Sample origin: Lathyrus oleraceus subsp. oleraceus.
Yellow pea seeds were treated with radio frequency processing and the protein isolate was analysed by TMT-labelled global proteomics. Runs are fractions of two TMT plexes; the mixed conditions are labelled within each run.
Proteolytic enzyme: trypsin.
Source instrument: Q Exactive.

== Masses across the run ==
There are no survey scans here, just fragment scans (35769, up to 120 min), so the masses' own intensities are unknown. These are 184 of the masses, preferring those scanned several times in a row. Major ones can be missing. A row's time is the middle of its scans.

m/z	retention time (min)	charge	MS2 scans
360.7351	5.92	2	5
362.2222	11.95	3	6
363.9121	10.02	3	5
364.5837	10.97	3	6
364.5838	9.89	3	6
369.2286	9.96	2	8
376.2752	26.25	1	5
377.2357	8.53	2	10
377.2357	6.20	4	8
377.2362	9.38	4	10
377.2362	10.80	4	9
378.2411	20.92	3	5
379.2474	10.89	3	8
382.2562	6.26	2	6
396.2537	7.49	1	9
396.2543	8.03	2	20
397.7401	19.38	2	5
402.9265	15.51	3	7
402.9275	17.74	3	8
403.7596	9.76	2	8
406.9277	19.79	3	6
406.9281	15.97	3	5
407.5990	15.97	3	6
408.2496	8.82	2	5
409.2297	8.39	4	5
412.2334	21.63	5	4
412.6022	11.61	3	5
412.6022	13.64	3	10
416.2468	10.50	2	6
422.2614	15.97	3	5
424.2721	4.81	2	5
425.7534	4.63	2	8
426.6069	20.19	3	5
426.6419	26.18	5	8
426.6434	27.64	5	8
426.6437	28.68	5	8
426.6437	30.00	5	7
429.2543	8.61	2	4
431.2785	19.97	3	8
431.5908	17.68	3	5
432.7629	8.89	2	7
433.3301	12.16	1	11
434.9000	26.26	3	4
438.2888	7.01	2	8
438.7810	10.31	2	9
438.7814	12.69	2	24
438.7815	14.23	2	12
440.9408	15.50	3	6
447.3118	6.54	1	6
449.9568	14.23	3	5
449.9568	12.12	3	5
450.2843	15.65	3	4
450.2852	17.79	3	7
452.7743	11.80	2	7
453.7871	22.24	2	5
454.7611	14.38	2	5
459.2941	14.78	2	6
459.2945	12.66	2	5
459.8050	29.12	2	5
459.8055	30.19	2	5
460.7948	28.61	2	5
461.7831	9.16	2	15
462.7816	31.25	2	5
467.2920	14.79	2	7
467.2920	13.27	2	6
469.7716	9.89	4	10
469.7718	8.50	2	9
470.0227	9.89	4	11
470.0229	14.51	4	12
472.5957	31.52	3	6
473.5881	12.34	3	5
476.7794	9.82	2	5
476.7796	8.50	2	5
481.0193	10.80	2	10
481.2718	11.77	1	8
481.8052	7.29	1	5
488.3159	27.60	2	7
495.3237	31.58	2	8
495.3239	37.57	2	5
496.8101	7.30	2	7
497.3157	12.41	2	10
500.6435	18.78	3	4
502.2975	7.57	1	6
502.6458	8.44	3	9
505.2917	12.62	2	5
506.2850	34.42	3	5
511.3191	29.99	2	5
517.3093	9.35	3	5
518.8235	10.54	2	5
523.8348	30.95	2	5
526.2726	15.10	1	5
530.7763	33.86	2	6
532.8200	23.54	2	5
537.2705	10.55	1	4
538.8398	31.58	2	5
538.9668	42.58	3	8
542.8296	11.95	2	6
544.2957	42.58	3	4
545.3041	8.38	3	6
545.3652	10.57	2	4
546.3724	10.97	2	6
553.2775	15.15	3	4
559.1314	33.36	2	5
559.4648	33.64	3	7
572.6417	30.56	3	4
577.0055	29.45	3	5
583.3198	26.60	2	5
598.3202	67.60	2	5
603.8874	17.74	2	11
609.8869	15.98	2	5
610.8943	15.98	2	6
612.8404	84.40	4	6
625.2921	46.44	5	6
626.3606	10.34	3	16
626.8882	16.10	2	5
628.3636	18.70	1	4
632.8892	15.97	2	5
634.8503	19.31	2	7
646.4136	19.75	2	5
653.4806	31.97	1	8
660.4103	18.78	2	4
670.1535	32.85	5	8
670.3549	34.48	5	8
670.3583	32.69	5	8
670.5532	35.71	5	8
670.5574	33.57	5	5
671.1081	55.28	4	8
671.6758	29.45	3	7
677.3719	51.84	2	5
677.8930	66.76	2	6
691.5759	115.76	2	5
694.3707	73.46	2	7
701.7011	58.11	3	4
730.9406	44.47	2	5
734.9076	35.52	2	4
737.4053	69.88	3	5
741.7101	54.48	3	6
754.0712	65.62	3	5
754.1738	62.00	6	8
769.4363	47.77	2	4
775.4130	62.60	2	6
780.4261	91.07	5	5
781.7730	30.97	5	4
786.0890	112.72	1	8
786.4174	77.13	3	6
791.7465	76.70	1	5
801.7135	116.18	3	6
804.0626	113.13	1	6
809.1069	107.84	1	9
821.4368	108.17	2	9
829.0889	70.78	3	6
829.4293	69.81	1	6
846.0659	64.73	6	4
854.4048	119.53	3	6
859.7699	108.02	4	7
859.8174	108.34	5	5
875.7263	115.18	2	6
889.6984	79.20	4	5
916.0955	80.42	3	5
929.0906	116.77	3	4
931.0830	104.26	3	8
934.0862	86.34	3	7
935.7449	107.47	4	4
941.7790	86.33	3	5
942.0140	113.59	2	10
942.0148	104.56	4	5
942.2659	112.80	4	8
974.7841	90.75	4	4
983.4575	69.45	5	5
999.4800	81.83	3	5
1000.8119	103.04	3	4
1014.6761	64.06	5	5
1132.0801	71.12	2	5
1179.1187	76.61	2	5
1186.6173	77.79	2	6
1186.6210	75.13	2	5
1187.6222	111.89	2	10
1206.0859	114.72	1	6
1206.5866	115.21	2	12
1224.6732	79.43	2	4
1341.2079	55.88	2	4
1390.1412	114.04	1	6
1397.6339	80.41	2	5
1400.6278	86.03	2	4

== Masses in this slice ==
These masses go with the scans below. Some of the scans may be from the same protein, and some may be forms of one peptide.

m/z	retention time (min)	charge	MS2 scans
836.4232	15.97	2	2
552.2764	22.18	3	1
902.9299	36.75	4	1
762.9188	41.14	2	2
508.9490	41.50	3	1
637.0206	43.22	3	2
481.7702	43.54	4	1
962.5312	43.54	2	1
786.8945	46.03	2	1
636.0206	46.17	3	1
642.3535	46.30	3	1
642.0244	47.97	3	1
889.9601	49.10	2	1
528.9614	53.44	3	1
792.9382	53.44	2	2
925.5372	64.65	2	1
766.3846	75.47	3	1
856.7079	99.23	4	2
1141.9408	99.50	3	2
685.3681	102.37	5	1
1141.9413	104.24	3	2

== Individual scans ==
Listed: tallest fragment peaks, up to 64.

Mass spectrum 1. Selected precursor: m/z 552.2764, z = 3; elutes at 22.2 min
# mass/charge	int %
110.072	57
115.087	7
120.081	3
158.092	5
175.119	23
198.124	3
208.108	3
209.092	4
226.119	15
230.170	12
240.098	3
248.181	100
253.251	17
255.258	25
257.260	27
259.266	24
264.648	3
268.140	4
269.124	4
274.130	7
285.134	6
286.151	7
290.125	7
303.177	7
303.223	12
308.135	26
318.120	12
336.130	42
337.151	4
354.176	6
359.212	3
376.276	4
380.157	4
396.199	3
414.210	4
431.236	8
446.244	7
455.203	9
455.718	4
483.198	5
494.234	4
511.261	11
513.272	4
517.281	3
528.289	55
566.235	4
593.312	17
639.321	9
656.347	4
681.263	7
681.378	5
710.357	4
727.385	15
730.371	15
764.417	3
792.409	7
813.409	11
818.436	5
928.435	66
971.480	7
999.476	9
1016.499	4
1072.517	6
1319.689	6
Candidate: [TMT6plex]-Q[Ammonia-loss]SHFTDAQPQQR
Reliability: medium, 70%
Protein: a variant or close relative of Vicilin (P13918), if the peptide is right
Peak identities: 175.119 is y1 +R; 303.177 is y2 +Q; 431.236 is y3 +Q; 528.289 is y4 +P; 264.648 is y4^2; 656.347 is y5 +Q; 727.385 is y6 +A; 813.409 is b5; 928.435 is b6 +D; 999.476 is b7 +A; 158.092 is y1-17; 286.151 is y2-17; 414.210 is y3-17; 511.261 is y4-17; 639.321 is y5-17; 710.357 is y6-17; 1072.517 is y9-18; 455.718 is b6-18^2; 971.480 is a7; 354.176 is QPQ internal; 110.072 is imm. H; 120.081 is imm. F; 230.170 is tag ion

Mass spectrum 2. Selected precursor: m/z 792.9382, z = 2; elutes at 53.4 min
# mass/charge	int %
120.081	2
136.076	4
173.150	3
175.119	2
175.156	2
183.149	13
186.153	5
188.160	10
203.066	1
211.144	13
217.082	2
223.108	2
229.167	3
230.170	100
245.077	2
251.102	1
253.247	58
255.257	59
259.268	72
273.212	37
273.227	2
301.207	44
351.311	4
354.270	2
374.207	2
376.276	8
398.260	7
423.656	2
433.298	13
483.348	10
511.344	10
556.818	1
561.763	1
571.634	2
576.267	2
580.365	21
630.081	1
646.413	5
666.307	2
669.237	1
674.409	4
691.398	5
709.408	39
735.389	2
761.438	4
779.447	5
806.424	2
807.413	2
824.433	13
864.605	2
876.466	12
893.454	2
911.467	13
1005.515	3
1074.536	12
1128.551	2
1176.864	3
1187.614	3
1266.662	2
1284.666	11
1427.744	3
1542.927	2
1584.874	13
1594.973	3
Candidate: [TMT6plex]-APIYSN[Deamidated]EFGK[TMT6plex]
Reliability: high, 99%
Protein: a variant or close relative of Vicilin (P13918)
Peak identities: 376.276 is y1 +K[TMT6plex]; 433.298 is y2 +G; 580.365 is y3 +F; 709.408 is y4 +E; 824.433 is y5 +N[Deamidated]; 911.467 is y6 +S; 1074.536 is y7 +Y; 1187.614 is y8 +I; 1284.666 is y9 +P; 301.207 is b1 +[TMT6plex]-A; 398.260 is b2 +P; 511.344 is b3 +I; 674.409 is b4 +Y; 761.438 is b5 +S; 876.466 is b6 +N[Deamidated]; 1005.515 is b7 +E; 691.398 is y4-18; 806.424 is y5-18; 807.413 is y5-17; 893.454 is y6-18; 1266.662 is y9-18; 273.212 is a1; 483.348 is a3; 646.413 is a4; 1584.874 is prec; 183.149 is PI-28 internal; 203.066 is SN[Deamidated] internal; 211.144 is PI internal; 217.082 is N[Deamidated]E-28 internal; 223.108 is YS-28 internal; 245.077 is N[Deamidated]E internal; 251.102 is YS internal; 374.207 is PIY internal; 576.267 is PIYSN[Deamidated] internal; 120.081 is imm. F; 136.076 is imm. Y; 230.170 is tag ion

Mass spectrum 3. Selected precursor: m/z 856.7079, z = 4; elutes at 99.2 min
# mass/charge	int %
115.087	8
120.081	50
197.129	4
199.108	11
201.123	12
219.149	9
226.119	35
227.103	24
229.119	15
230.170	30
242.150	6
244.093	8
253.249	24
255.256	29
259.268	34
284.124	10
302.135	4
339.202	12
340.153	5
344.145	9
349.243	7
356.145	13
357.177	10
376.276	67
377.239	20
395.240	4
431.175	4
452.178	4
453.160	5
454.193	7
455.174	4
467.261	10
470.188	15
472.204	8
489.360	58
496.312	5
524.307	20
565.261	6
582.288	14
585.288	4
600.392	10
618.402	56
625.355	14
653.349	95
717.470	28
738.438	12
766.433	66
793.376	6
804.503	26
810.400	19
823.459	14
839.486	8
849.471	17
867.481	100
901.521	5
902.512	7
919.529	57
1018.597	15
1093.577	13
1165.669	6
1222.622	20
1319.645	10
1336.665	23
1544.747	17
Candidate: [TMT6plex]-FFEITPEENPQLQDLDIFVN[Deamidated]SVEIK[TMT6plex]
Reliability: high, 99%
Protein: a variant or close relative of Vicilin (P13918)
Peak identities: 376.276 is y1 +K[TMT6plex]; 489.360 is y2 +I; 618.402 is y3 +E; 717.470 is y4 +V; 804.503 is y5 +S; 919.529 is y6 +N[Deamidated]; 1018.597 is y7 +V; 1165.669 is y8 +F; 377.239 is b1 +[TMT6plex]-F; 524.307 is b2 +F; 653.349 is b3 +E; 766.433 is b4 +I; 867.481 is b5 +T; 1093.577 is b7 +PE; 1222.622 is b8 +E; 1336.665 is b9 +N; 600.392 is y3-18; 901.521 is y6-18; 849.471 is b5-18; 1319.645 is b9-17; 1544.747 is b11-17; 349.243 is a1; 496.312 is a2; 625.355 is a3; 738.438 is a4; 839.486 is a5; 199.108 is TP internal; 201.123 is DL-28 internal; 226.119 is PQ internal; 227.103 is PE internal; 229.119 is DL internal; 242.150 is QL internal; 244.093 is EN internal; 284.124 is VN[Deamidated]S-18 internal; 302.135 is VN[Deamidated]S internal; 339.202 is PQL internal; 344.145 is DLD internal; 356.145 is PEE internal; 357.177 is LQD internal; 431.175 is N[Deamidated]SVE internal; 467.261 is PQLQ internal; 470.188 is PEEN internal; 472.204 is QDLD internal; 582.288 is PQLQD internal; 120.081 is imm. F; 230.170 is tag ion

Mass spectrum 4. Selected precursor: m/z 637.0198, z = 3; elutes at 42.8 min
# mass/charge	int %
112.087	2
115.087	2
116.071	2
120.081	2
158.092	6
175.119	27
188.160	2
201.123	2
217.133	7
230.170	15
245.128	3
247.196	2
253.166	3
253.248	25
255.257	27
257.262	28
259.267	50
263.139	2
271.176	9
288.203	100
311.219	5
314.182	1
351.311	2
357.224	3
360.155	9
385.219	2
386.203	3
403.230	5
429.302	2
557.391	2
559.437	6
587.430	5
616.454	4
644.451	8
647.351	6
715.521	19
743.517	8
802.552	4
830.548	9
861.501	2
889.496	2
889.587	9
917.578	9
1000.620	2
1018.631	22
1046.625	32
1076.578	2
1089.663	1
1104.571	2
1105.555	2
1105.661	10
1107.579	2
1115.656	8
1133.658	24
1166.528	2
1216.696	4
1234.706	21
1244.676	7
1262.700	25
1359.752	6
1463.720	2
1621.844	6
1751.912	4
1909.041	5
Candidate: [TMT6plex]-K[TMT6plex]GVSSESEPFN[Deamidated]LR
Reliability: high, 99%
Protein: a variant or close relative of Vicilin (P13918)
Peak identities: 175.119 is y1 +R; 288.203 is y2 +L; 403.230 is y3 +N[Deamidated]; 647.351 is y5 +PF; 1166.528 is y10; 587.430 is b1 +[TMT6plex]-K[TMT6plex]; 644.451 is b2 +G; 743.517 is b3 +V; 830.548 is b4 +S; 917.578 is b5 +S; 1046.625 is b6 +E; 1133.658 is b7 +S; 1262.700 is b8 +E; 1359.752 is b9 +P; 1621.844 is b11 +FN[Deamidated]; 158.092 is y1-17; 271.176 is y2-17; 385.219 is y3-18; 386.203 is y3-17; 1115.656 is b7-18; 1244.676 is b8-18; 559.437 is a1; 616.454 is a2; 715.521 is a3; 802.552 is a4; 889.587 is a5; 1018.631 is a6; 1105.661 is a7; 1234.706 is a8; 1909.041 is prec; 217.133 is PF-28 internal; 245.128 is PF internal; 360.155 is PFN[Deamidated] internal; 112.087 is imm. R-17; 120.081 is imm. F; 230.170 is tag ion

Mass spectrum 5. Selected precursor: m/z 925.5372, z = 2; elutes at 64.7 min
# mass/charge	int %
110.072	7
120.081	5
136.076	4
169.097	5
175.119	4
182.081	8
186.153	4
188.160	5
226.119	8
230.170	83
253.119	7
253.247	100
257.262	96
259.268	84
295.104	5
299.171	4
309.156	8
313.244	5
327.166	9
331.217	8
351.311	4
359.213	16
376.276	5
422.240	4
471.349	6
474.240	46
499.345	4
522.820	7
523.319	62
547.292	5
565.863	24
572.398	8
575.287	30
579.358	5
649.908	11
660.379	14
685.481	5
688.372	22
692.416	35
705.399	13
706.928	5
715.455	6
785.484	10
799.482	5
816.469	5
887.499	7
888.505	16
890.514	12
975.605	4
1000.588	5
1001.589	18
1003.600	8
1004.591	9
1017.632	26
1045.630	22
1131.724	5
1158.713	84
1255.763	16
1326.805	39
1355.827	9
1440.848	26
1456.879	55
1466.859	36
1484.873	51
Candidate: [TMT6plex]-EDTIK[TMT6plex]LPAGTIAY
Reliability: high, 99%
Protein: a variant or close relative of Vicilin (P13918)
Peak identities: 182.081 is y1 +Y; 253.119 is y2 +A; 359.213 is b1 +[TMT6plex]-E; 474.240 is b2 +D; 575.287 is b3 +T; 688.372 is b4 +I; 1045.630 is b5 +K[TMT6plex]; 1158.713 is b6 +L; 1255.763 is b7 +P; 1326.805 is b8 +A; 692.416 is b9^2 +G; 1484.873 is b10 +T; 799.482 is b11^2 +I; 1466.859 is b10-18; 331.217 is a1; 547.292 is a3; 660.379 is a4; 1017.632 is a5; 1456.879 is a10; 226.119 is PAG internal; 327.166 is PAGT internal; 572.398 is TIK[TMT6plex] internal; 685.481 is TIK[TMT6plex]L internal; 136.076 is imm. Y; 230.170 is tag ion

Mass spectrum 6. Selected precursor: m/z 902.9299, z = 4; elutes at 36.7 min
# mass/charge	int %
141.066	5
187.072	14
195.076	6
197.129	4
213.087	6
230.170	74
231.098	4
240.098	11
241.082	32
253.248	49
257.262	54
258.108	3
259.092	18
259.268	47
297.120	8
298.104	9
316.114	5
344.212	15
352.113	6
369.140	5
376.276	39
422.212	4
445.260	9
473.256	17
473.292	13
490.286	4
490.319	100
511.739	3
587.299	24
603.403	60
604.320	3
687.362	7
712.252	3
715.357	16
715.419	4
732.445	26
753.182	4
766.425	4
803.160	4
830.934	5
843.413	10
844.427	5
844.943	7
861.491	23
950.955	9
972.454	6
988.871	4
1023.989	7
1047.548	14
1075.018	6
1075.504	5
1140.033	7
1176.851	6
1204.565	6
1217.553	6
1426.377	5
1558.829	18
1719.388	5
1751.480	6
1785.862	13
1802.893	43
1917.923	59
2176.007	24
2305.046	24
Candidate: [TMT6plex]-NENQQEQTK[TMT6plex]EDDEEEEQGEEEINK[TMT6plex]
Reliability: high, 99%
Protein: a variant or close relative of Vicilin (P13918)
Peak identities: 376.276 is y1 +K[TMT6plex]; 490.319 is y2 +N; 603.403 is y3 +I; 732.445 is y4 +E; 861.491 is y5 +E; 1047.548 is y7 +GE; 1204.565 is y16^2; 344.212 is b1 +[TMT6plex]-N; 473.256 is b2 +E; 587.299 is b3 +N; 715.357 is b4 +Q; 843.413 is b5 +Q; 972.454 is b6 +E; 1558.829 is b9 +QTK[TMT6plex]; 844.427 is b10^2 +E; 1802.893 is b11 +D; 1917.923 is b12 +D; 1023.989 is b13^2 +E; 2176.007 is b14 +E; 2305.046 is b15 +E; 1217.553 is b16^2 +E; 473.292 is y2-17; 715.419 is y4-17; 1785.862 is b11-17; 950.955 is b12-17^2; 445.260 is a2; 687.362 is a4; 187.072 is GE internal; 231.098 is EE-28 internal; 240.098 is QE-18 internal; 241.082 is EE-18 internal; 258.108 is QE internal; 259.092 is EE internal; 298.104 is GEE-18 internal; 316.114 is GEE internal; 230.170 is tag ion

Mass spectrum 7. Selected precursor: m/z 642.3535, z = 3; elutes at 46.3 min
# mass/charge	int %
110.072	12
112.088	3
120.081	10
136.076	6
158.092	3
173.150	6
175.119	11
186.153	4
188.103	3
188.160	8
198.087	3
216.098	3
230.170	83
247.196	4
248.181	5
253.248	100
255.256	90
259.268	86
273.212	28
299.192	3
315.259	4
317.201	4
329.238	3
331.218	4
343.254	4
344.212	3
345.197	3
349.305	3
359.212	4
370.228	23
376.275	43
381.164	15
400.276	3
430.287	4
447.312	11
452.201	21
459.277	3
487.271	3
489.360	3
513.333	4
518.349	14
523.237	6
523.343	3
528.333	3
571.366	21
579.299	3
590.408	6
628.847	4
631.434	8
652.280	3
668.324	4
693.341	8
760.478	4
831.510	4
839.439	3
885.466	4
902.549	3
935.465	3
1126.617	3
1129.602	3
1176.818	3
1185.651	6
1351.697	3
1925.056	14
Candidate: [TMT6plex]-N[Deamidated]SFNLEREDTIK[TMT6plex]
Reliability: medium, 65%
Protein: a variant or close relative of Vicilin (P13918), if the peptide is right
Peak identities: 376.275 is y1 +K[TMT6plex]; 489.360 is y2 +I; 590.408 is y3 +T; 345.197 is b1 +[TMT6plex]-N[Deamidated]; 579.299 is b3 +SF; 693.341 is b4 +N; 935.465 is b6 +LE; 668.324 is b9^2 +RED; 344.212 is y4-18^2; 317.201 is a1; 112.088 is imm. R-17; 120.081 is imm. F; 230.170 is tag ion

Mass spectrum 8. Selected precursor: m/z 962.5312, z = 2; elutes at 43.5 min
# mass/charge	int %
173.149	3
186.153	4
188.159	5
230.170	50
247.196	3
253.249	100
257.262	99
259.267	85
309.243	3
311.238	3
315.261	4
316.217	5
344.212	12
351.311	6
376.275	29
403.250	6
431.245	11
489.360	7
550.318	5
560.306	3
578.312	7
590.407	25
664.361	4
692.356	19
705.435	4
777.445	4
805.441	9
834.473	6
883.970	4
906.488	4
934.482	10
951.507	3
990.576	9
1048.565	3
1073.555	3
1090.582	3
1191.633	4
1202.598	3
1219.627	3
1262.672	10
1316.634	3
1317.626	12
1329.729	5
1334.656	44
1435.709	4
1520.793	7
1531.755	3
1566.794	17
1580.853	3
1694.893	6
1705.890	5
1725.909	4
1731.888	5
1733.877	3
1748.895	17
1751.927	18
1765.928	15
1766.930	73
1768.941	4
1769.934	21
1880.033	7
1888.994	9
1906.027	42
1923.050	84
Candidate: [TMT6plex]-NSFNLEREDTIK[TMT6plex]
Reliability: high, 99%
Protein: a variant or close relative of Vicilin (P13918)
Peak identities: 376.275 is y1 +K[TMT6plex]; 489.360 is y2 +I; 590.407 is y3 +T; 705.435 is y4 +D; 834.473 is y5 +E; 990.576 is y6 +R; 1580.853 is y11; 344.212 is b1 +[TMT6plex]-N; 431.245 is b2 +S; 578.312 is b3 +F; 692.356 is b4 +N; 805.441 is b5 +L; 934.482 is b6 +E; 1090.582 is b7 +R; 1219.627 is b8 +E; 1334.656 is b9 +D; 1435.709 is b10 +T; 1329.729 is y9-17; 1073.555 is b7-17; 1202.598 is b8-17; 1316.634 is b9-18; 1317.626 is b9-17; 1531.755 is b11-17; 316.217 is a1; 403.250 is a2; 550.318 is a3; 664.361 is a4; 777.445 is a5; 906.488 is a6; 1191.633 is a8; 230.170 is tag ion

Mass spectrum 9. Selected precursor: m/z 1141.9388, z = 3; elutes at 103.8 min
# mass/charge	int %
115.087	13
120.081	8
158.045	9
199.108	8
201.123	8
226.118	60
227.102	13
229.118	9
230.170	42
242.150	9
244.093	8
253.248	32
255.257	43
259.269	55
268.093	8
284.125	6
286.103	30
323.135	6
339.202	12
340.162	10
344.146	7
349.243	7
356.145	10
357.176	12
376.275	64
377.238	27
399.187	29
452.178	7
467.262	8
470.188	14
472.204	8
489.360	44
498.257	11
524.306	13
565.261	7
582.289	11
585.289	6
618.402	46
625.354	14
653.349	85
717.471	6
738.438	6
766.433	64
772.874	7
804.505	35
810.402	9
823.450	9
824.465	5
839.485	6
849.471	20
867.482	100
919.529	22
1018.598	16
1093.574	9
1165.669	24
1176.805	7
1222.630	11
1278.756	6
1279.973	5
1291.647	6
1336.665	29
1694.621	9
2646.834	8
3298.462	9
The same neutral mass as scan 3, in a different charge state, but 5 min later. The peaks in common include scan 3's y1, y2, y3, y4, y5, y6, y7 and y8.
Candidate: [TMT6plex]-FFEITPEENPQLQDLDIFVN[Deamidated]SVEIK[TMT6plex]
Reliability: high, 99%
Protein: a variant or close relative of Vicilin (P13918)
Peak identities: 376.275 is y1 +K[TMT6plex]; 489.360 is y2 +I; 618.402 is y3 +E; 717.471 is y4 +V; 804.505 is y5 +S; 919.529 is y6 +N[Deamidated]; 1018.598 is y7 +V; 1165.669 is y8 +F; 1278.756 is y9 +I; 377.238 is b1 +[TMT6plex]-F; 524.306 is b2 +F; 653.349 is b3 +E; 766.433 is b4 +I; 867.482 is b5 +T; 1093.574 is b7 +PE; 1222.630 is b8 +E; 1336.665 is b9 +N; 849.471 is b5-18; 349.243 is a1; 625.354 is a3; 738.438 is a4; 839.485 is a5; 199.108 is TP internal; 201.123 is DL-28 internal; 226.118 is PQ internal; 227.102 is PE internal; 229.118 is DL internal; 242.150 is QL internal; 244.093 is EN internal; 339.202 is PQL internal; 340.162 is NPQ internal; 344.146 is DLD internal; 356.145 is PEE internal; 357.176 is LQD internal; 467.262 is PQLQ internal; 470.188 is PEEN internal; 472.204 is QDLD internal; 582.289 is PQLQD internal; 120.081 is imm. F; 230.170 is tag ion

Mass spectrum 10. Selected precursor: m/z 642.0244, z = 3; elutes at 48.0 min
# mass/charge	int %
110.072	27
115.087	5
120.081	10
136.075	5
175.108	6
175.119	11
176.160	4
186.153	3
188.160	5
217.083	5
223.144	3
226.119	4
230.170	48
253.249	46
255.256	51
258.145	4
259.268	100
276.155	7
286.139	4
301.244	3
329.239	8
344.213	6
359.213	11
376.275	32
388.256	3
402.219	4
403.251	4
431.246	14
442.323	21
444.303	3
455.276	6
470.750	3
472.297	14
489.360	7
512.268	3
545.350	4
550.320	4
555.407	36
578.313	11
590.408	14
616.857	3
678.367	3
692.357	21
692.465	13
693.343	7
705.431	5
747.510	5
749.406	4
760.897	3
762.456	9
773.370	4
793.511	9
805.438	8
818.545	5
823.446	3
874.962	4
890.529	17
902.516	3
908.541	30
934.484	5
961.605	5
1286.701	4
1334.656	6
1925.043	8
Same neutral mass as scan 8, at another charge, but 4 min later. Recurring here: scan 8's b4, b5, b6, b9, y1, y2, y3 and y4.
Candidate: [TMT6plex]-NSFNLEREDTIK[TMT6plex]
Reliability: high, 99%
Protein: a variant or close relative of Vicilin (P13918)
Peak identities: 376.275 is y1 +K[TMT6plex]; 489.360 is y2 +I; 590.408 is y3 +T; 705.431 is y4 +D; 616.857 is y8^2; 344.213 is b1 +[TMT6plex]-N; 431.246 is b2 +S; 578.313 is b3 +F; 692.357 is b4 +N; 805.438 is b5 +L; 934.484 is b6 +E; 1334.656 is b9 +RED; 403.251 is a2; 550.320 is a3; 120.081 is imm. F; 230.170 is tag ion

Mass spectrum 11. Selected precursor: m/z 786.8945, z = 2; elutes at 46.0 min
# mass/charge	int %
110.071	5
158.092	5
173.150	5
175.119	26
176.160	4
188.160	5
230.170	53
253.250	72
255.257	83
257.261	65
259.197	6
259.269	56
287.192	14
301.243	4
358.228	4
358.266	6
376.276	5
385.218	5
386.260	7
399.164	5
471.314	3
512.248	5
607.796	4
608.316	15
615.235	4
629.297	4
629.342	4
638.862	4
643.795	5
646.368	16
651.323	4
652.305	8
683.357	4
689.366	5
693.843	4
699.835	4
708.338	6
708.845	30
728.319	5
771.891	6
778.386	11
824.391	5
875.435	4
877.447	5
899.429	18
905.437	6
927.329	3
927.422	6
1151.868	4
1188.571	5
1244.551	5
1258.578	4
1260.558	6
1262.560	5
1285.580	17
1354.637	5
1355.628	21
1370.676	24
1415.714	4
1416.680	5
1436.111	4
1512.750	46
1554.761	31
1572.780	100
Candidate: [TMT6plex]-GVSSESEPFNLR with a sodium ion in place of a proton (+21.982 Da); the site is not settled
Reliability: low, 40%
Protein: a variant or close relative of Vicilin (P13918), if the peptide is right
Peak identities: 175.119 is y1 +R; 646.368 is y5; 287.192 is b1 +[TMT6plex]-G; 386.260 is b2 +V; 689.366 is b5 +SSE; 927.422 is b7 +SE[Cation:Na]; 1285.580 is b10 +PFN; 158.092 is y1-17; 385.218 is y3-17; 629.342 is y5-17; 259.197 is a1; 358.266 is a2; 899.429 is a7; 778.386 is prec-17^2; 1572.780 is prec; 230.170 is tag ion

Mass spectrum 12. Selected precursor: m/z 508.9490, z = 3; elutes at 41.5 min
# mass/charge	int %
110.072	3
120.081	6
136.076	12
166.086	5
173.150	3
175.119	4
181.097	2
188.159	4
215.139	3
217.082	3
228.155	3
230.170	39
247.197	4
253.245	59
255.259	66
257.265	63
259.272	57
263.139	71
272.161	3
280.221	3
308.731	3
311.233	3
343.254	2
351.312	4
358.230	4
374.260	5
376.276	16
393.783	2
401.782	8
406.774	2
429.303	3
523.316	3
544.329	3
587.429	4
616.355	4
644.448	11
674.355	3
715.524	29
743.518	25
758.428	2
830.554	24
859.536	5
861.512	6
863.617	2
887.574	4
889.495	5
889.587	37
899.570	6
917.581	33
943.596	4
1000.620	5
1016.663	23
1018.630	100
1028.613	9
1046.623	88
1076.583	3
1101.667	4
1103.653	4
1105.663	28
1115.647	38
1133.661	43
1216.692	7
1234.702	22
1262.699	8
Relative to scan 4, this peptide measures about 384.21 Da lighter. Shared peaks include scan 4's b1, b2, b3, b4, b5, b6, b7 and b8. Moved by the same mass: scan 4's y5 to 263.139 (y2 here).
Candidate: [TMT6plex]-K[TMT6plex]GVSSESEPF
Reliability: high, 99%
Protein: a variant or close relative of Vicilin (P13918)
Peak identities: 166.086 is y1 +F; 263.139 is y2 +P; 587.429 is b1 +[TMT6plex]-K[TMT6plex]; 644.448 is b2 +G; 743.518 is b3 +V; 830.554 is b4 +S; 917.581 is b5 +S; 1046.623 is b6 +E; 1133.661 is b7 +S; 1262.699 is b8 +E; 406.774 is b4-18^2; 899.570 is b5-18; 1028.613 is b6-18; 1115.647 is b7-18; 715.524 is a3; 889.587 is a5; 1018.630 is a6; 1105.663 is a7; 1234.702 is a8; 120.081 is imm. F; 230.170 is tag ion

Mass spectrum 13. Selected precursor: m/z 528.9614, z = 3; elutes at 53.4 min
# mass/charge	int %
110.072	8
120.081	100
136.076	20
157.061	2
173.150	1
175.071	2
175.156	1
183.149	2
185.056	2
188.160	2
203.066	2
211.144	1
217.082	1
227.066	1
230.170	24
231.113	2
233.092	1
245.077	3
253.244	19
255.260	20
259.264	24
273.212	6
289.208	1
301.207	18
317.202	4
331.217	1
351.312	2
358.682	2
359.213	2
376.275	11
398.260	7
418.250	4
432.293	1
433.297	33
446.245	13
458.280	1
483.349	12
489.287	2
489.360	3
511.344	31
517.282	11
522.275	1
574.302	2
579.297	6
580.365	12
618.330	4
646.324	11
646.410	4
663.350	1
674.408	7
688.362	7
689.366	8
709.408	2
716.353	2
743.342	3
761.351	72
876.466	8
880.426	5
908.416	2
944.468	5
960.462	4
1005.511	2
The same neutral mass as scan 2, at another charge and at about the same time. Recurring here: scan 2's b3, b4, b6, b7, y1, y2, y3 and y4.
Candidate: [TMT6plex]-APIYSN[Deamidated]EFGK[TMT6plex]
Reliability: high, 98%
Protein: a variant or close relative of Vicilin (P13918)
Peak identities: 376.275 is y1 +K[TMT6plex]; 433.297 is y2 +G; 580.365 is y3 +F; 709.408 is y4 +E; 301.207 is b1 +[TMT6plex]-A; 398.260 is b2 +P; 511.344 is b3 +I; 674.408 is b4 +Y; 876.466 is b6 +SN[Deamidated]; 1005.511 is b7 +E; 273.212 is a1; 483.349 is a3; 646.410 is a4; 175.071 is SN[Deamidated]-28 internal; 183.149 is PI-28 internal; 185.056 is SN[Deamidated]-18 internal; 203.066 is SN[Deamidated] internal; 211.144 is PI internal; 217.082 is N[Deamidated]E-28 internal; 227.066 is N[Deamidated]E-18 internal; 245.077 is N[Deamidated]E internal; 120.081 is imm. F; 136.076 is imm. Y; 230.170 is tag ion

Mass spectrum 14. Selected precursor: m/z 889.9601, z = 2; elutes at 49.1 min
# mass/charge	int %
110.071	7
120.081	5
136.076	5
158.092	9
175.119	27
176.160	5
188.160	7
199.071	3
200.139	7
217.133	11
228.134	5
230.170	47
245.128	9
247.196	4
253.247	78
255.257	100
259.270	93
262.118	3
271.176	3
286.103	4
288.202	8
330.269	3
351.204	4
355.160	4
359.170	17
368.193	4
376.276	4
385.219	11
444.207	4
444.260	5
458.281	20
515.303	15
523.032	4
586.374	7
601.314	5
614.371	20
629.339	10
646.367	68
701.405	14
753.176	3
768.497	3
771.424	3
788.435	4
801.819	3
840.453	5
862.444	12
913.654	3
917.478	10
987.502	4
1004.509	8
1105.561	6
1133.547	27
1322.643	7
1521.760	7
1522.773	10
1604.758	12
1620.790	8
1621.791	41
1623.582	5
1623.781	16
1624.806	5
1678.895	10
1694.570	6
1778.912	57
Candidate: [TMT6plex]-K[Succinyl]GVSSESEPFNLR
Reliability: fairly high, 90%
Protein: a variant or close relative of Vicilin (P13918)
Peak identities: 175.119 is y1 +R; 288.202 is y2 +L; 646.367 is y5 +PFN; 862.444 is y7 +SE; 458.281 is b1 +[TMT6plex]-K[Succinyl]; 515.303 is b2 +G; 614.371 is b3 +V; 701.405 is b4 +S; 788.435 is b5 +S; 917.478 is b6 +E; 1004.509 is b7 +S; 1133.547 is b8 +E; 158.092 is y1-17; 271.176 is y2-17; 385.219 is y3-17; 629.339 is y5-17; 586.374 is a3; 1105.561 is a8; 1778.912 is prec; 359.170 is PFN internal; 120.081 is imm. F; 230.170 is tag ion

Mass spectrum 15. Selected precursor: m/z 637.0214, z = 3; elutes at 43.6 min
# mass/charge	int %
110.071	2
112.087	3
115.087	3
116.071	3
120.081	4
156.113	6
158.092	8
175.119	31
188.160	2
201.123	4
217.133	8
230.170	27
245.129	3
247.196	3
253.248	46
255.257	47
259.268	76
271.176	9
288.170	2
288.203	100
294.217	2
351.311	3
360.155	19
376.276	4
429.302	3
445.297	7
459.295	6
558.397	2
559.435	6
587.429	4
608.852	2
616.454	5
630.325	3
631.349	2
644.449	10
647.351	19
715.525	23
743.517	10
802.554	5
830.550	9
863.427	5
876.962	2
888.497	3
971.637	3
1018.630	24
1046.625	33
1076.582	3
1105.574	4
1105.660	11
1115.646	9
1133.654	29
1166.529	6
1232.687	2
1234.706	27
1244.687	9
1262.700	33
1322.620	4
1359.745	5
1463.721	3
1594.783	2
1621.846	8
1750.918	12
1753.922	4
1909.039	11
The same precursor as scan 4. The peaks in common include scan 4's b7, b8, b9, b11, y1, y2, y5 and y10.
Candidate: [TMT6plex]-K[TMT6plex]GVSSESEPFN[Deamidated]LR
Reliability: high, 99%
Protein: a variant or close relative of Vicilin (P13918)
Peak identities: 175.119 is y1 +R; 288.203 is y2 +L; 647.351 is y5 +PFN[Deamidated]; 863.427 is y7 +SE; 1166.529 is y10 +SSE; 1322.620 is y12 +GV; 587.429 is b1 +[TMT6plex]-K[TMT6plex]; 294.217 is b1^2; 644.449 is b2 +G; 743.517 is b3 +V; 830.550 is b4 +S; 459.295 is b5^2 +S; 1046.625 is b6 +E; 1133.654 is b7 +S; 1262.700 is b8 +E; 1359.745 is b9 +P; 1621.846 is b11 +FN[Deamidated]; 158.092 is y1-17; 271.176 is y2-17; 630.325 is y5-17; 1115.646 is b7-18; 1244.687 is b8-18; 559.435 is a1; 616.454 is a2; 715.525 is a3; 802.554 is a4; 1018.630 is a6; 1105.660 is a7; 1234.706 is a8; 631.349 is prec-17^3; 1909.039 is prec; 217.133 is PF-28 internal; 245.129 is PF internal; 360.155 is PFN[Deamidated] internal; 112.087 is imm. R-17; 120.081 is imm. F; 230.170 is tag ion

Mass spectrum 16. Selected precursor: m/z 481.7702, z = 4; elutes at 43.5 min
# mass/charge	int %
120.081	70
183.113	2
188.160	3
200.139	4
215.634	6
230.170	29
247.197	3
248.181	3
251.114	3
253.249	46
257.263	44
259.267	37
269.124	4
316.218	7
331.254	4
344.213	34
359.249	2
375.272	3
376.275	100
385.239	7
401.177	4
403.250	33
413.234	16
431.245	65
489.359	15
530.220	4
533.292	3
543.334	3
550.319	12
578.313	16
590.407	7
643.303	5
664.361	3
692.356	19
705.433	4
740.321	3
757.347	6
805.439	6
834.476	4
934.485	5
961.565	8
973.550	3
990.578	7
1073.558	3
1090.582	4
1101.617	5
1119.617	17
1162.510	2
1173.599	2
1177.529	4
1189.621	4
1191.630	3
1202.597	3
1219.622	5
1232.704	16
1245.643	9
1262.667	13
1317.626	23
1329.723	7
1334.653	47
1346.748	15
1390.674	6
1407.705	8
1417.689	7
The same neutral mass as scan 10, in a different charge state, but 4 min earlier. Shared peaks include that scan's b4, b5, b6, b9, y1, y2, y3 and y4.
Candidate: [TMT6plex]-NSFNLEREDTIK[TMT6plex]
Reliability: high, 99%
Protein: a variant or close relative of Vicilin (P13918)
Peak identities: 376.275 is y1 +K[TMT6plex]; 489.359 is y2 +I; 590.407 is y3 +T; 705.433 is y4 +D; 834.476 is y5 +E; 990.578 is y6 +R; 1119.617 is y7 +E; 1232.704 is y8 +L; 1346.748 is y9 +N; 344.213 is b1 +[TMT6plex]-N; 431.245 is b2 +S; 578.313 is b3 +F; 692.356 is b4 +N; 805.439 is b5 +L; 934.485 is b6 +E; 1090.582 is b7 +R; 1219.622 is b8 +E; 1334.653 is b9 +D; 359.249 is y1-17; 973.550 is y6-17; 1101.617 is y7-18; 1329.723 is y9-17; 413.234 is b2-18; 1073.558 is b7-17; 1202.597 is b8-17; 1317.626 is b9-17; 1417.689 is b10-18; 316.218 is a1; 403.250 is a2; 550.319 is a3; 664.361 is a4; 1191.630 is a8; 401.177 is RED internal; 530.220 is ERED internal; 120.081 is imm. F; 230.170 is tag ion

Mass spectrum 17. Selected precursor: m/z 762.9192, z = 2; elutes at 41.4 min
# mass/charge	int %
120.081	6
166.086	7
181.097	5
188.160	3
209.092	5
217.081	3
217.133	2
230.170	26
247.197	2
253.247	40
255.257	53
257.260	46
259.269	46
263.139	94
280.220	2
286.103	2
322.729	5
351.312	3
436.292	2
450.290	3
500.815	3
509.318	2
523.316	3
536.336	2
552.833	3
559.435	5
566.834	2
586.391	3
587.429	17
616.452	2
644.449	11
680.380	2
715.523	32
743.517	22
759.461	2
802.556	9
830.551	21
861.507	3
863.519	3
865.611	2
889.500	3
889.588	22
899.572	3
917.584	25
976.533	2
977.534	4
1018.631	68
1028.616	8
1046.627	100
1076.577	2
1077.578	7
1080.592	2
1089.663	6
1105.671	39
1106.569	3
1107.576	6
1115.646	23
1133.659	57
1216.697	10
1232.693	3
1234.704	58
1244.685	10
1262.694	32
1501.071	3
The same neutral mass as scan 12, in a different charge state and at about the same time. The peaks in common include scan 12's b3, b4, b5, b6, b7, b8, y1 and y2.
Candidate: [TMT6plex]-K[TMT6plex]GVSSESEPF
Reliability: high, 99%
Protein: a variant or close relative of Vicilin (P13918)
Peak identities: 166.086 is y1 +F; 263.139 is y2 +P; 587.429 is b1 +[TMT6plex]-K[TMT6plex]; 644.449 is b2 +G; 743.517 is b3 +V; 830.551 is b4 +S; 917.584 is b5 +S; 1046.627 is b6 +E; 1133.659 is b7 +S; 1262.694 is b8 +E; 680.380 is b9^2 +P; 899.572 is b5-18; 450.290 is b5-18^2; 1028.616 is b6-18; 1115.646 is b7-18; 1244.685 is b8-18; 559.435 is a1; 616.452 is a2; 715.523 is a3; 802.556 is a4; 889.588 is a5; 1018.631 is a6; 1234.704 is a8; 217.081 is SE internal; 120.081 is imm. F; 230.170 is tag ion

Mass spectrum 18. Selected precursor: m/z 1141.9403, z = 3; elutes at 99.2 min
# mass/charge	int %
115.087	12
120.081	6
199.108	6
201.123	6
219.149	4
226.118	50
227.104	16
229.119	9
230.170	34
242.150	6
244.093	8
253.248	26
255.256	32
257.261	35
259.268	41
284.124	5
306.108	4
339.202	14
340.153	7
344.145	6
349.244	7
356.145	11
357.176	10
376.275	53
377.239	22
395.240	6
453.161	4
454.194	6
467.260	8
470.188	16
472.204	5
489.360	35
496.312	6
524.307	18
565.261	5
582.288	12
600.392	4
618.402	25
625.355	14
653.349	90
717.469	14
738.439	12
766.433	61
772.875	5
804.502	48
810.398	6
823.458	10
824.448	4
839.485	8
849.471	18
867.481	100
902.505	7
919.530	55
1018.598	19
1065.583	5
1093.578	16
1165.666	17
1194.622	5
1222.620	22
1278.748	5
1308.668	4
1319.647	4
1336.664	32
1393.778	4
The same neutral mass as scan 3, in a different charge state and at about the same time. Shared peaks include that scan's y1, y2, y3, y4, y5, y6, y7 and y8.
Candidate: [TMT6plex]-FFEITPEENPQLQDLDIFVN[Deamidated]SVEIK[TMT6plex]
Reliability: high, 99%
Protein: a variant or close relative of Vicilin (P13918)
Peak identities: 376.275 is y1 +K[TMT6plex]; 489.360 is y2 +I; 618.402 is y3 +E; 717.469 is y4 +V; 804.502 is y5 +S; 919.530 is y6 +N[Deamidated]; 1018.598 is y7 +V; 1165.666 is y8 +F; 1278.748 is y9 +I; 1393.778 is y10 +D; 377.239 is b1 +[TMT6plex]-F; 524.307 is b2 +F; 653.349 is b3 +E; 766.433 is b4 +I; 867.481 is b5 +T; 1093.578 is b7 +PE; 1222.620 is b8 +E; 1336.664 is b9 +N; 600.392 is y3-18; 902.505 is y6-17; 849.471 is b5-18; 1319.647 is b9-17; 349.244 is a1; 496.312 is a2; 625.355 is a3; 738.439 is a4; 839.485 is a5; 1065.583 is a7; 1194.622 is a8; 1308.668 is a9; 199.108 is TP internal; 201.123 is DL-28 internal; 226.118 is PQ internal; 227.104 is PE internal; 229.119 is DL internal; 242.150 is QL internal; 244.093 is EN internal; 339.202 is PQL internal; 344.145 is DLD internal; 356.145 is PEE internal; 357.176 is LQD internal; 467.260 is PQLQ internal; 470.188 is PEEN internal; 472.204 is QDLD internal; 582.288 is PQLQD internal; 120.081 is imm. F; 230.170 is tag ion

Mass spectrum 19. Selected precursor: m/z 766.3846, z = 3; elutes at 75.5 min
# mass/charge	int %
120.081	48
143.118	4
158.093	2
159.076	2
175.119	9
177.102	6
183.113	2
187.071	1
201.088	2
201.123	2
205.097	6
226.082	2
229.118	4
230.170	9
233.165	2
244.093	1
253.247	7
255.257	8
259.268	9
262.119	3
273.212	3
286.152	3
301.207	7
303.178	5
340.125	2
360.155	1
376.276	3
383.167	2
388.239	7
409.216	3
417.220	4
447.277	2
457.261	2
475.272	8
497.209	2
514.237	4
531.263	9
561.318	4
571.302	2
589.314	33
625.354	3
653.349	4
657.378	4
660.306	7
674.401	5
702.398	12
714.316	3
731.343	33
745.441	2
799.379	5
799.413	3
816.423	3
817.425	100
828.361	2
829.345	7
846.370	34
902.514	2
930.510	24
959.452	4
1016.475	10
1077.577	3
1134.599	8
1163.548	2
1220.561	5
Candidate: [TMT6plex]-ASSNLDLFGFGIN[Deamidated]AENNQR
Reliability: high, 99%
Protein: a variant or close relative of Vicilin (P13918)
Peak identities: 175.119 is y1 +R; 303.178 is y2 +Q; 417.220 is y3 +N; 531.263 is y4 +N; 660.306 is y5 +E; 731.343 is y6 +A; 846.370 is y7 +N[Deamidated]; 959.452 is y8 +I; 1016.475 is y9 +G; 1163.548 is y10 +F; 1220.561 is y11 +G; 301.207 is b1 +[TMT6plex]-A; 388.239 is b2 +S; 475.272 is b3 +S; 589.314 is b4 +N; 702.398 is b5 +L; 817.425 is b6 +D; 930.510 is b7 +L; 1077.577 is b8 +F; 1134.599 is b9 +G; 158.093 is y1-17; 286.152 is y2-17; 514.237 is y4-17; 714.316 is y6-17; 828.361 is y7-18; 829.345 is y7-17; 457.261 is b3-18; 571.302 is b4-18; 799.413 is b6-18; 273.212 is a1; 447.277 is a3; 561.318 is a4; 674.401 is a5; 902.514 is a7; 159.076 is N[Deamidated]A-28 internal; 177.102 is FG-28 internal; 187.071 is N[Deamidated]A internal; 201.088 is AE internal; 201.123 is LD-28 internal; 205.097 is FG internal; 226.082 is EN-18 internal; 229.118 is LD internal; 244.093 is EN internal; 262.119 is GFG internal; 120.081 is imm. F; 230.170 is tag ion

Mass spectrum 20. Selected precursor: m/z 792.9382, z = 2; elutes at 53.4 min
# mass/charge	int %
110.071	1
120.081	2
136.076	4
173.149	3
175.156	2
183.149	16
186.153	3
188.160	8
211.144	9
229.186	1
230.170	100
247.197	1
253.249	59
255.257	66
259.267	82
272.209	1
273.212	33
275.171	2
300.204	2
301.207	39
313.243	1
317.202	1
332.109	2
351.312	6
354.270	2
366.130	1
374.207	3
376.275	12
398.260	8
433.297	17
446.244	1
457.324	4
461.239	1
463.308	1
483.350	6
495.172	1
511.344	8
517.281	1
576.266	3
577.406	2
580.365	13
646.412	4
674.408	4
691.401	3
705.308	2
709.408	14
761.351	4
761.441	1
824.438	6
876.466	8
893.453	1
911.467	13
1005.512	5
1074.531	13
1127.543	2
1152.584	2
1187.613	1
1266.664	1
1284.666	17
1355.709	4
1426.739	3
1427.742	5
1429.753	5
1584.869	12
Same precursor as scan 2 and at about the same time. The peaks in common include scan 2's y2, y3, y4, y5, y6, y7, y8 and y9.
Candidate: [TMT6plex]-APIYSN[Deamidated]EFGK[TMT6plex]
Reliability: high, 99%
Protein: a variant or close relative of Vicilin (P13918)
Peak identities: 376.275 is y1 +K[TMT6plex]; 433.297 is y2 +G; 580.365 is y3 +F; 709.408 is y4 +E; 824.438 is y5 +N[Deamidated]; 911.467 is y6 +S; 1074.531 is y7 +Y; 1187.613 is y8 +I; 1284.666 is y9 +P; 301.207 is b1 +[TMT6plex]-A; 398.260 is b2 +P; 511.344 is b3 +I; 674.408 is b4 +Y; 761.441 is b5 +S; 876.466 is b6 +N[Deamidated]; 1005.512 is b7 +E; 1152.584 is b8 +F; 691.401 is y4-18; 893.453 is y6-18; 1266.664 is y9-18; 273.212 is a1; 483.350 is a3; 646.412 is a4; 1584.869 is prec; 332.109 is SN[Deamidated]E internal; 366.130 is YSN[Deamidated] internal; 374.207 is PIY internal; 461.239 is PIYS internal; 495.172 is YSN[Deamidated]E internal; 576.266 is PIYSN[Deamidated] internal; 705.308 is PIYSN[Deamidated]E internal; 120.081 is imm. F; 136.076 is imm. Y; 230.170 is tag ion

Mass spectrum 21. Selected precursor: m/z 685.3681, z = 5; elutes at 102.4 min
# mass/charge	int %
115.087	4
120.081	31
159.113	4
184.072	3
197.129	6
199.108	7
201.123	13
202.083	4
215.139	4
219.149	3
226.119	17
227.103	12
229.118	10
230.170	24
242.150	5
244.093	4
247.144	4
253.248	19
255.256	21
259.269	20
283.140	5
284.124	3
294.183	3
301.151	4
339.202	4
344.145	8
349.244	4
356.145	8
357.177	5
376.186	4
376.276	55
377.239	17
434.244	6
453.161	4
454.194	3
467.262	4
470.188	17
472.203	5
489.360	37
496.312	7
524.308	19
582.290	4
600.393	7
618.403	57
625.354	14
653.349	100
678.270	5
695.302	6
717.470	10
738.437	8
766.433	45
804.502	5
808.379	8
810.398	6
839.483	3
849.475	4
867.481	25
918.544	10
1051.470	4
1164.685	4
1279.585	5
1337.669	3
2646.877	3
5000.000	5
Compared with scan 9, this peptide measures about 0.99 Da lighter. Shared peaks include that scan's b3, b4, b5, y1, y2, y3, y4 and y5. Shifted by that mass: scan 9's y6 to 918.544, y8 to 1164.685.
Candidate: [TMT6plex]-FFEITPEENPQLQDLDIFVNSVEIK[TMT6plex]
Reliability: high, 99%
Protein: a variant or close relative of Vicilin (P13918)
Peak identities: 376.276 is y1 +K[TMT6plex]; 489.360 is y2 +I; 618.403 is y3 +E; 717.470 is y4 +V; 804.502 is y5 +S; 918.544 is y6 +N; 1164.685 is y8 +FV; 377.239 is b1 +[TMT6plex]-F; 524.308 is b2 +F; 653.349 is b3 +E; 766.433 is b4 +I; 867.481 is b5 +T; 600.393 is y3-18; 849.475 is b5-18; 349.244 is a1; 496.312 is a2; 625.354 is a3; 738.437 is a4; 839.483 is a5; 184.072 is NS-18 internal; 197.129 is IT-18 internal; 199.108 is TP internal; 201.123 is DL-28 internal; 202.083 is NS internal; 215.139 is IT internal; 219.149 is FV-28 internal; 226.119 is PQ internal; 227.103 is PE internal; 229.118 is DL internal; 242.150 is QL internal; 244.093 is EN internal; 247.144 is FV internal; 283.140 is VNS-18 internal; 301.151 is VNS internal; 339.202 is PQL internal; 344.145 is DLD internal; 356.145 is PEE internal; 357.177 is LQD internal; 376.186 is DIF internal; 467.262 is PQLQ internal; 470.188 is PEEN internal; 472.203 is QDLD internal; 582.290 is PQLQD internal; 695.302 is PEENPQ internal; 120.081 is imm. F; 230.170 is tag ion

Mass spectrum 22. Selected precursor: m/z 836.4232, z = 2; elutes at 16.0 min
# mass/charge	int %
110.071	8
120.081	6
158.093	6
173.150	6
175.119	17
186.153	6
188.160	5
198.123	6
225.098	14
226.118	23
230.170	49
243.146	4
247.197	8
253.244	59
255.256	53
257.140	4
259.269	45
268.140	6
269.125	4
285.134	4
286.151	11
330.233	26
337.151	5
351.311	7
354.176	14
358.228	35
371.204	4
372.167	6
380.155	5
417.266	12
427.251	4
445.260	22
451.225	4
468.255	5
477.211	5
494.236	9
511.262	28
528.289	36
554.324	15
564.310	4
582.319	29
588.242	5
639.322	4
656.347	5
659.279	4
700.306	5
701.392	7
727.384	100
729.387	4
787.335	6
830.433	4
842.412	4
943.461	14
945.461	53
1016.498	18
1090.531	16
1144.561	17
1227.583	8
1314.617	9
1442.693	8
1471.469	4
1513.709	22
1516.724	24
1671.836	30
Candidate: [TMT6plex]-QSHFTDAQPQQR
Reliability: high, 99%
Protein: a variant or close relative of Vicilin (P13918)
Peak identities: 175.119 is y1 +R; 528.289 is y4 +PQQ; 656.347 is y5 +Q; 727.384 is y6 +A; 842.412 is y7 +D; 943.461 is y8 +T; 1090.531 is y9 +F; 1227.583 is y10 +H; 1314.617 is y11 +S; 358.228 is b1 +[TMT6plex]-Q; 445.260 is b2 +S; 582.319 is b3 +H; 729.387 is b4 +F; 830.433 is b5 +T; 945.461 is b6 +D; 1016.498 is b7 +A; 1144.561 is b8 +Q; 158.093 is y1-17; 286.151 is y2-17; 511.262 is y4-17; 639.322 is y5-17; 427.251 is b2-18; 564.310 is b3-18; 330.233 is a1; 417.266 is a2; 554.324 is a3; 701.392 is a4; 1671.836 is prec; 198.123 is QP-28 internal; 225.098 is SH internal; 226.118 is QP internal; 257.140 is HF-28 internal; 285.134 is HF internal; 354.176 is QPQ internal; 372.167 is SHF internal; 110.071 is imm. H; 120.081 is imm. F; 230.170 is tag ion

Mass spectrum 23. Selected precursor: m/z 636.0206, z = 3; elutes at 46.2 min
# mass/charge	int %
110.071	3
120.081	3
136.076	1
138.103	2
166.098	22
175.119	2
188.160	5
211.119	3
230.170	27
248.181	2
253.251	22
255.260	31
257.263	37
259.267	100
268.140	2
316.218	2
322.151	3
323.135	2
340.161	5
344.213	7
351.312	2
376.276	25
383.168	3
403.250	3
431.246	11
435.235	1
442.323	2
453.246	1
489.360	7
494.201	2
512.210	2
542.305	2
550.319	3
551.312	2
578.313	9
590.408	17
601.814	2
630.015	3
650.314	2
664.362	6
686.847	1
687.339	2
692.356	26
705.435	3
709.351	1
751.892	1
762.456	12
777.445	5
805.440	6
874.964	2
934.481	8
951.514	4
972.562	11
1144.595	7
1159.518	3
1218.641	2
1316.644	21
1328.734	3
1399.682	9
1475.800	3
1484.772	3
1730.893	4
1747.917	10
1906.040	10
Against scan 8, this peptide measures about 18.01 Da lighter. The peaks in common include that scan's b3, b4, b5, b6, y1, y2, y3 and y4. Moved by the same mass: that scan's b9 to 1316.644, y6 to 972.562.
Candidate: [TMT6plex]-NSFNLERE[Dehydrated]DTIK[TMT6plex]
Reliability: medium, 70%
Alternative assignments: [TMT6plex]-NSFNLERED[Dehydrated]TIK[TMT6plex] [very low, 10%]
The site of the modification is ambiguous.
Protein: a variant or close relative of Vicilin (P13918)
Peak identities for the leading candidate: 376.276 is y1 +K[TMT6plex]; 489.360 is y2 +I; 590.408 is y3 +T; 705.435 is y4 +D; 972.562 is y6 +RE[Dehydrated]; 551.312 is y7^2 +E; 1328.734 is y9 +NL; 1475.800 is y10 +F; 344.213 is b1 +[TMT6plex]-N; 431.246 is b2 +S; 578.313 is b3 +F; 692.356 is b4 +N; 805.440 is b5 +L; 934.481 is b6 +E; 1316.644 is b9 +RE[Dehydrated]D; 709.351 is b10^2 +T; 542.305 is y7-18^2; 650.314 is b9-17^2; 1399.682 is b10-18; 316.218 is a1; 403.250 is a2; 550.319 is a3; 664.362 is a4; 777.445 is a5; 630.015 is prec-18^3; 1906.040 is prec; 383.168 is RE[Dehydrated]D internal; 512.210 is ERE[Dehydrated]D internal; 120.081 is imm. F; 230.170 is tag ion

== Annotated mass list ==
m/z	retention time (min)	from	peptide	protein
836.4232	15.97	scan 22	[TMT6plex]-QSHFTDAQPQQR	a variant or close relative of Vicilin (P13918)
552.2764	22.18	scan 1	[TMT6plex]-Q[Ammonia-loss]SHFTDAQPQQR (uncertain)	a variant or close relative of Vicilin (P13918), if the peptide is right
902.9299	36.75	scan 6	[TMT6plex]-NENQQEQTK[TMT6plex]EDDEEEEQGEEEINK[TMT6plex]	a variant or close relative of Vicilin (P13918)
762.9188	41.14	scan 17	[TMT6plex]-K[TMT6plex]GVSSESEPF	a variant or close relative of Vicilin (P13918)
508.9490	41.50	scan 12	[TMT6plex]-K[TMT6plex]GVSSESEPF	a variant or close relative of Vicilin (P13918)
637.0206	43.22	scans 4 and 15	[TMT6plex]-K[TMT6plex]GVSSESEPFN[Deamidated]LR	a variant or close relative of Vicilin (P13918)
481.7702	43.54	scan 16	[TMT6plex]-NSFNLEREDTIK[TMT6plex]	a variant or close relative of Vicilin (P13918)
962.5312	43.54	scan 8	[TMT6plex]-NSFNLEREDTIK[TMT6plex]	a variant or close relative of Vicilin (P13918)
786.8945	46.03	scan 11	[TMT6plex]-GVSSESEPFNLR and a sodium ion in place of a proton (+21.982 Da), position not fixed by the fragments (only a guess)	a variant or close relative of Vicilin (P13918), if the peptide is right
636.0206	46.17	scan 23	[TMT6plex]-NSFNLERE[Dehydrated]DTIK[TMT6plex] (site uncertain)	a variant or close relative of Vicilin (P13918)
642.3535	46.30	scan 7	[TMT6plex]-N[Deamidated]SFNLEREDTIK[TMT6plex] (uncertain)	a variant or close relative of Vicilin (P13918), if the peptide is right
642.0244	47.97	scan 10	[TMT6plex]-NSFNLEREDTIK[TMT6plex]	a variant or close relative of Vicilin (P13918)
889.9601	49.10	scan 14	[TMT6plex]-K[Succinyl]GVSSESEPFNLR	a variant or close relative of Vicilin (P13918)
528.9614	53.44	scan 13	[TMT6plex]-APIYSN[Deamidated]EFGK[TMT6plex]	a variant or close relative of Vicilin (P13918)
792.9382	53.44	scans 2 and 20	[TMT6plex]-APIYSN[Deamidated]EFGK[TMT6plex]	a variant or close relative of Vicilin (P13918)
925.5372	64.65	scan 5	[TMT6plex]-EDTIK[TMT6plex]LPAGTIAY	a variant or close relative of Vicilin (P13918)
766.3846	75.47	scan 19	[TMT6plex]-ASSNLDLFGFGIN[Deamidated]AENNQR	a variant or close relative of Vicilin (P13918)
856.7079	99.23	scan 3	[TMT6plex]-FFEITPEENPQLQDLDIFVN[Deamidated]SVEIK[TMT6plex]	a variant or close relative of Vicilin (P13918)
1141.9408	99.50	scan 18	[TMT6plex]-FFEITPEENPQLQDLDIFVN[Deamidated]SVEIK[TMT6plex]	a variant or close relative of Vicilin (P13918)
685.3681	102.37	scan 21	[TMT6plex]-FFEITPEENPQLQDLDIFVNSVEIK[TMT6plex]	a variant or close relative of Vicilin (P13918)
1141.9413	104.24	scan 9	[TMT6plex]-FFEITPEENPQLQDLDIFVN[Deamidated]SVEIK[TMT6plex]	a variant or close relative of Vicilin (P13918)

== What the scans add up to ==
- Scans 2, 3, 4, 5, 6, 8, 9, 10, 12, 13, 14, 15, 16, 17, 18, 19, 20, 21, 22 and 23: 9 peptides of Vicilin (P13918) or of its close relatives. Scans 1, 7 and 11 may belong here too.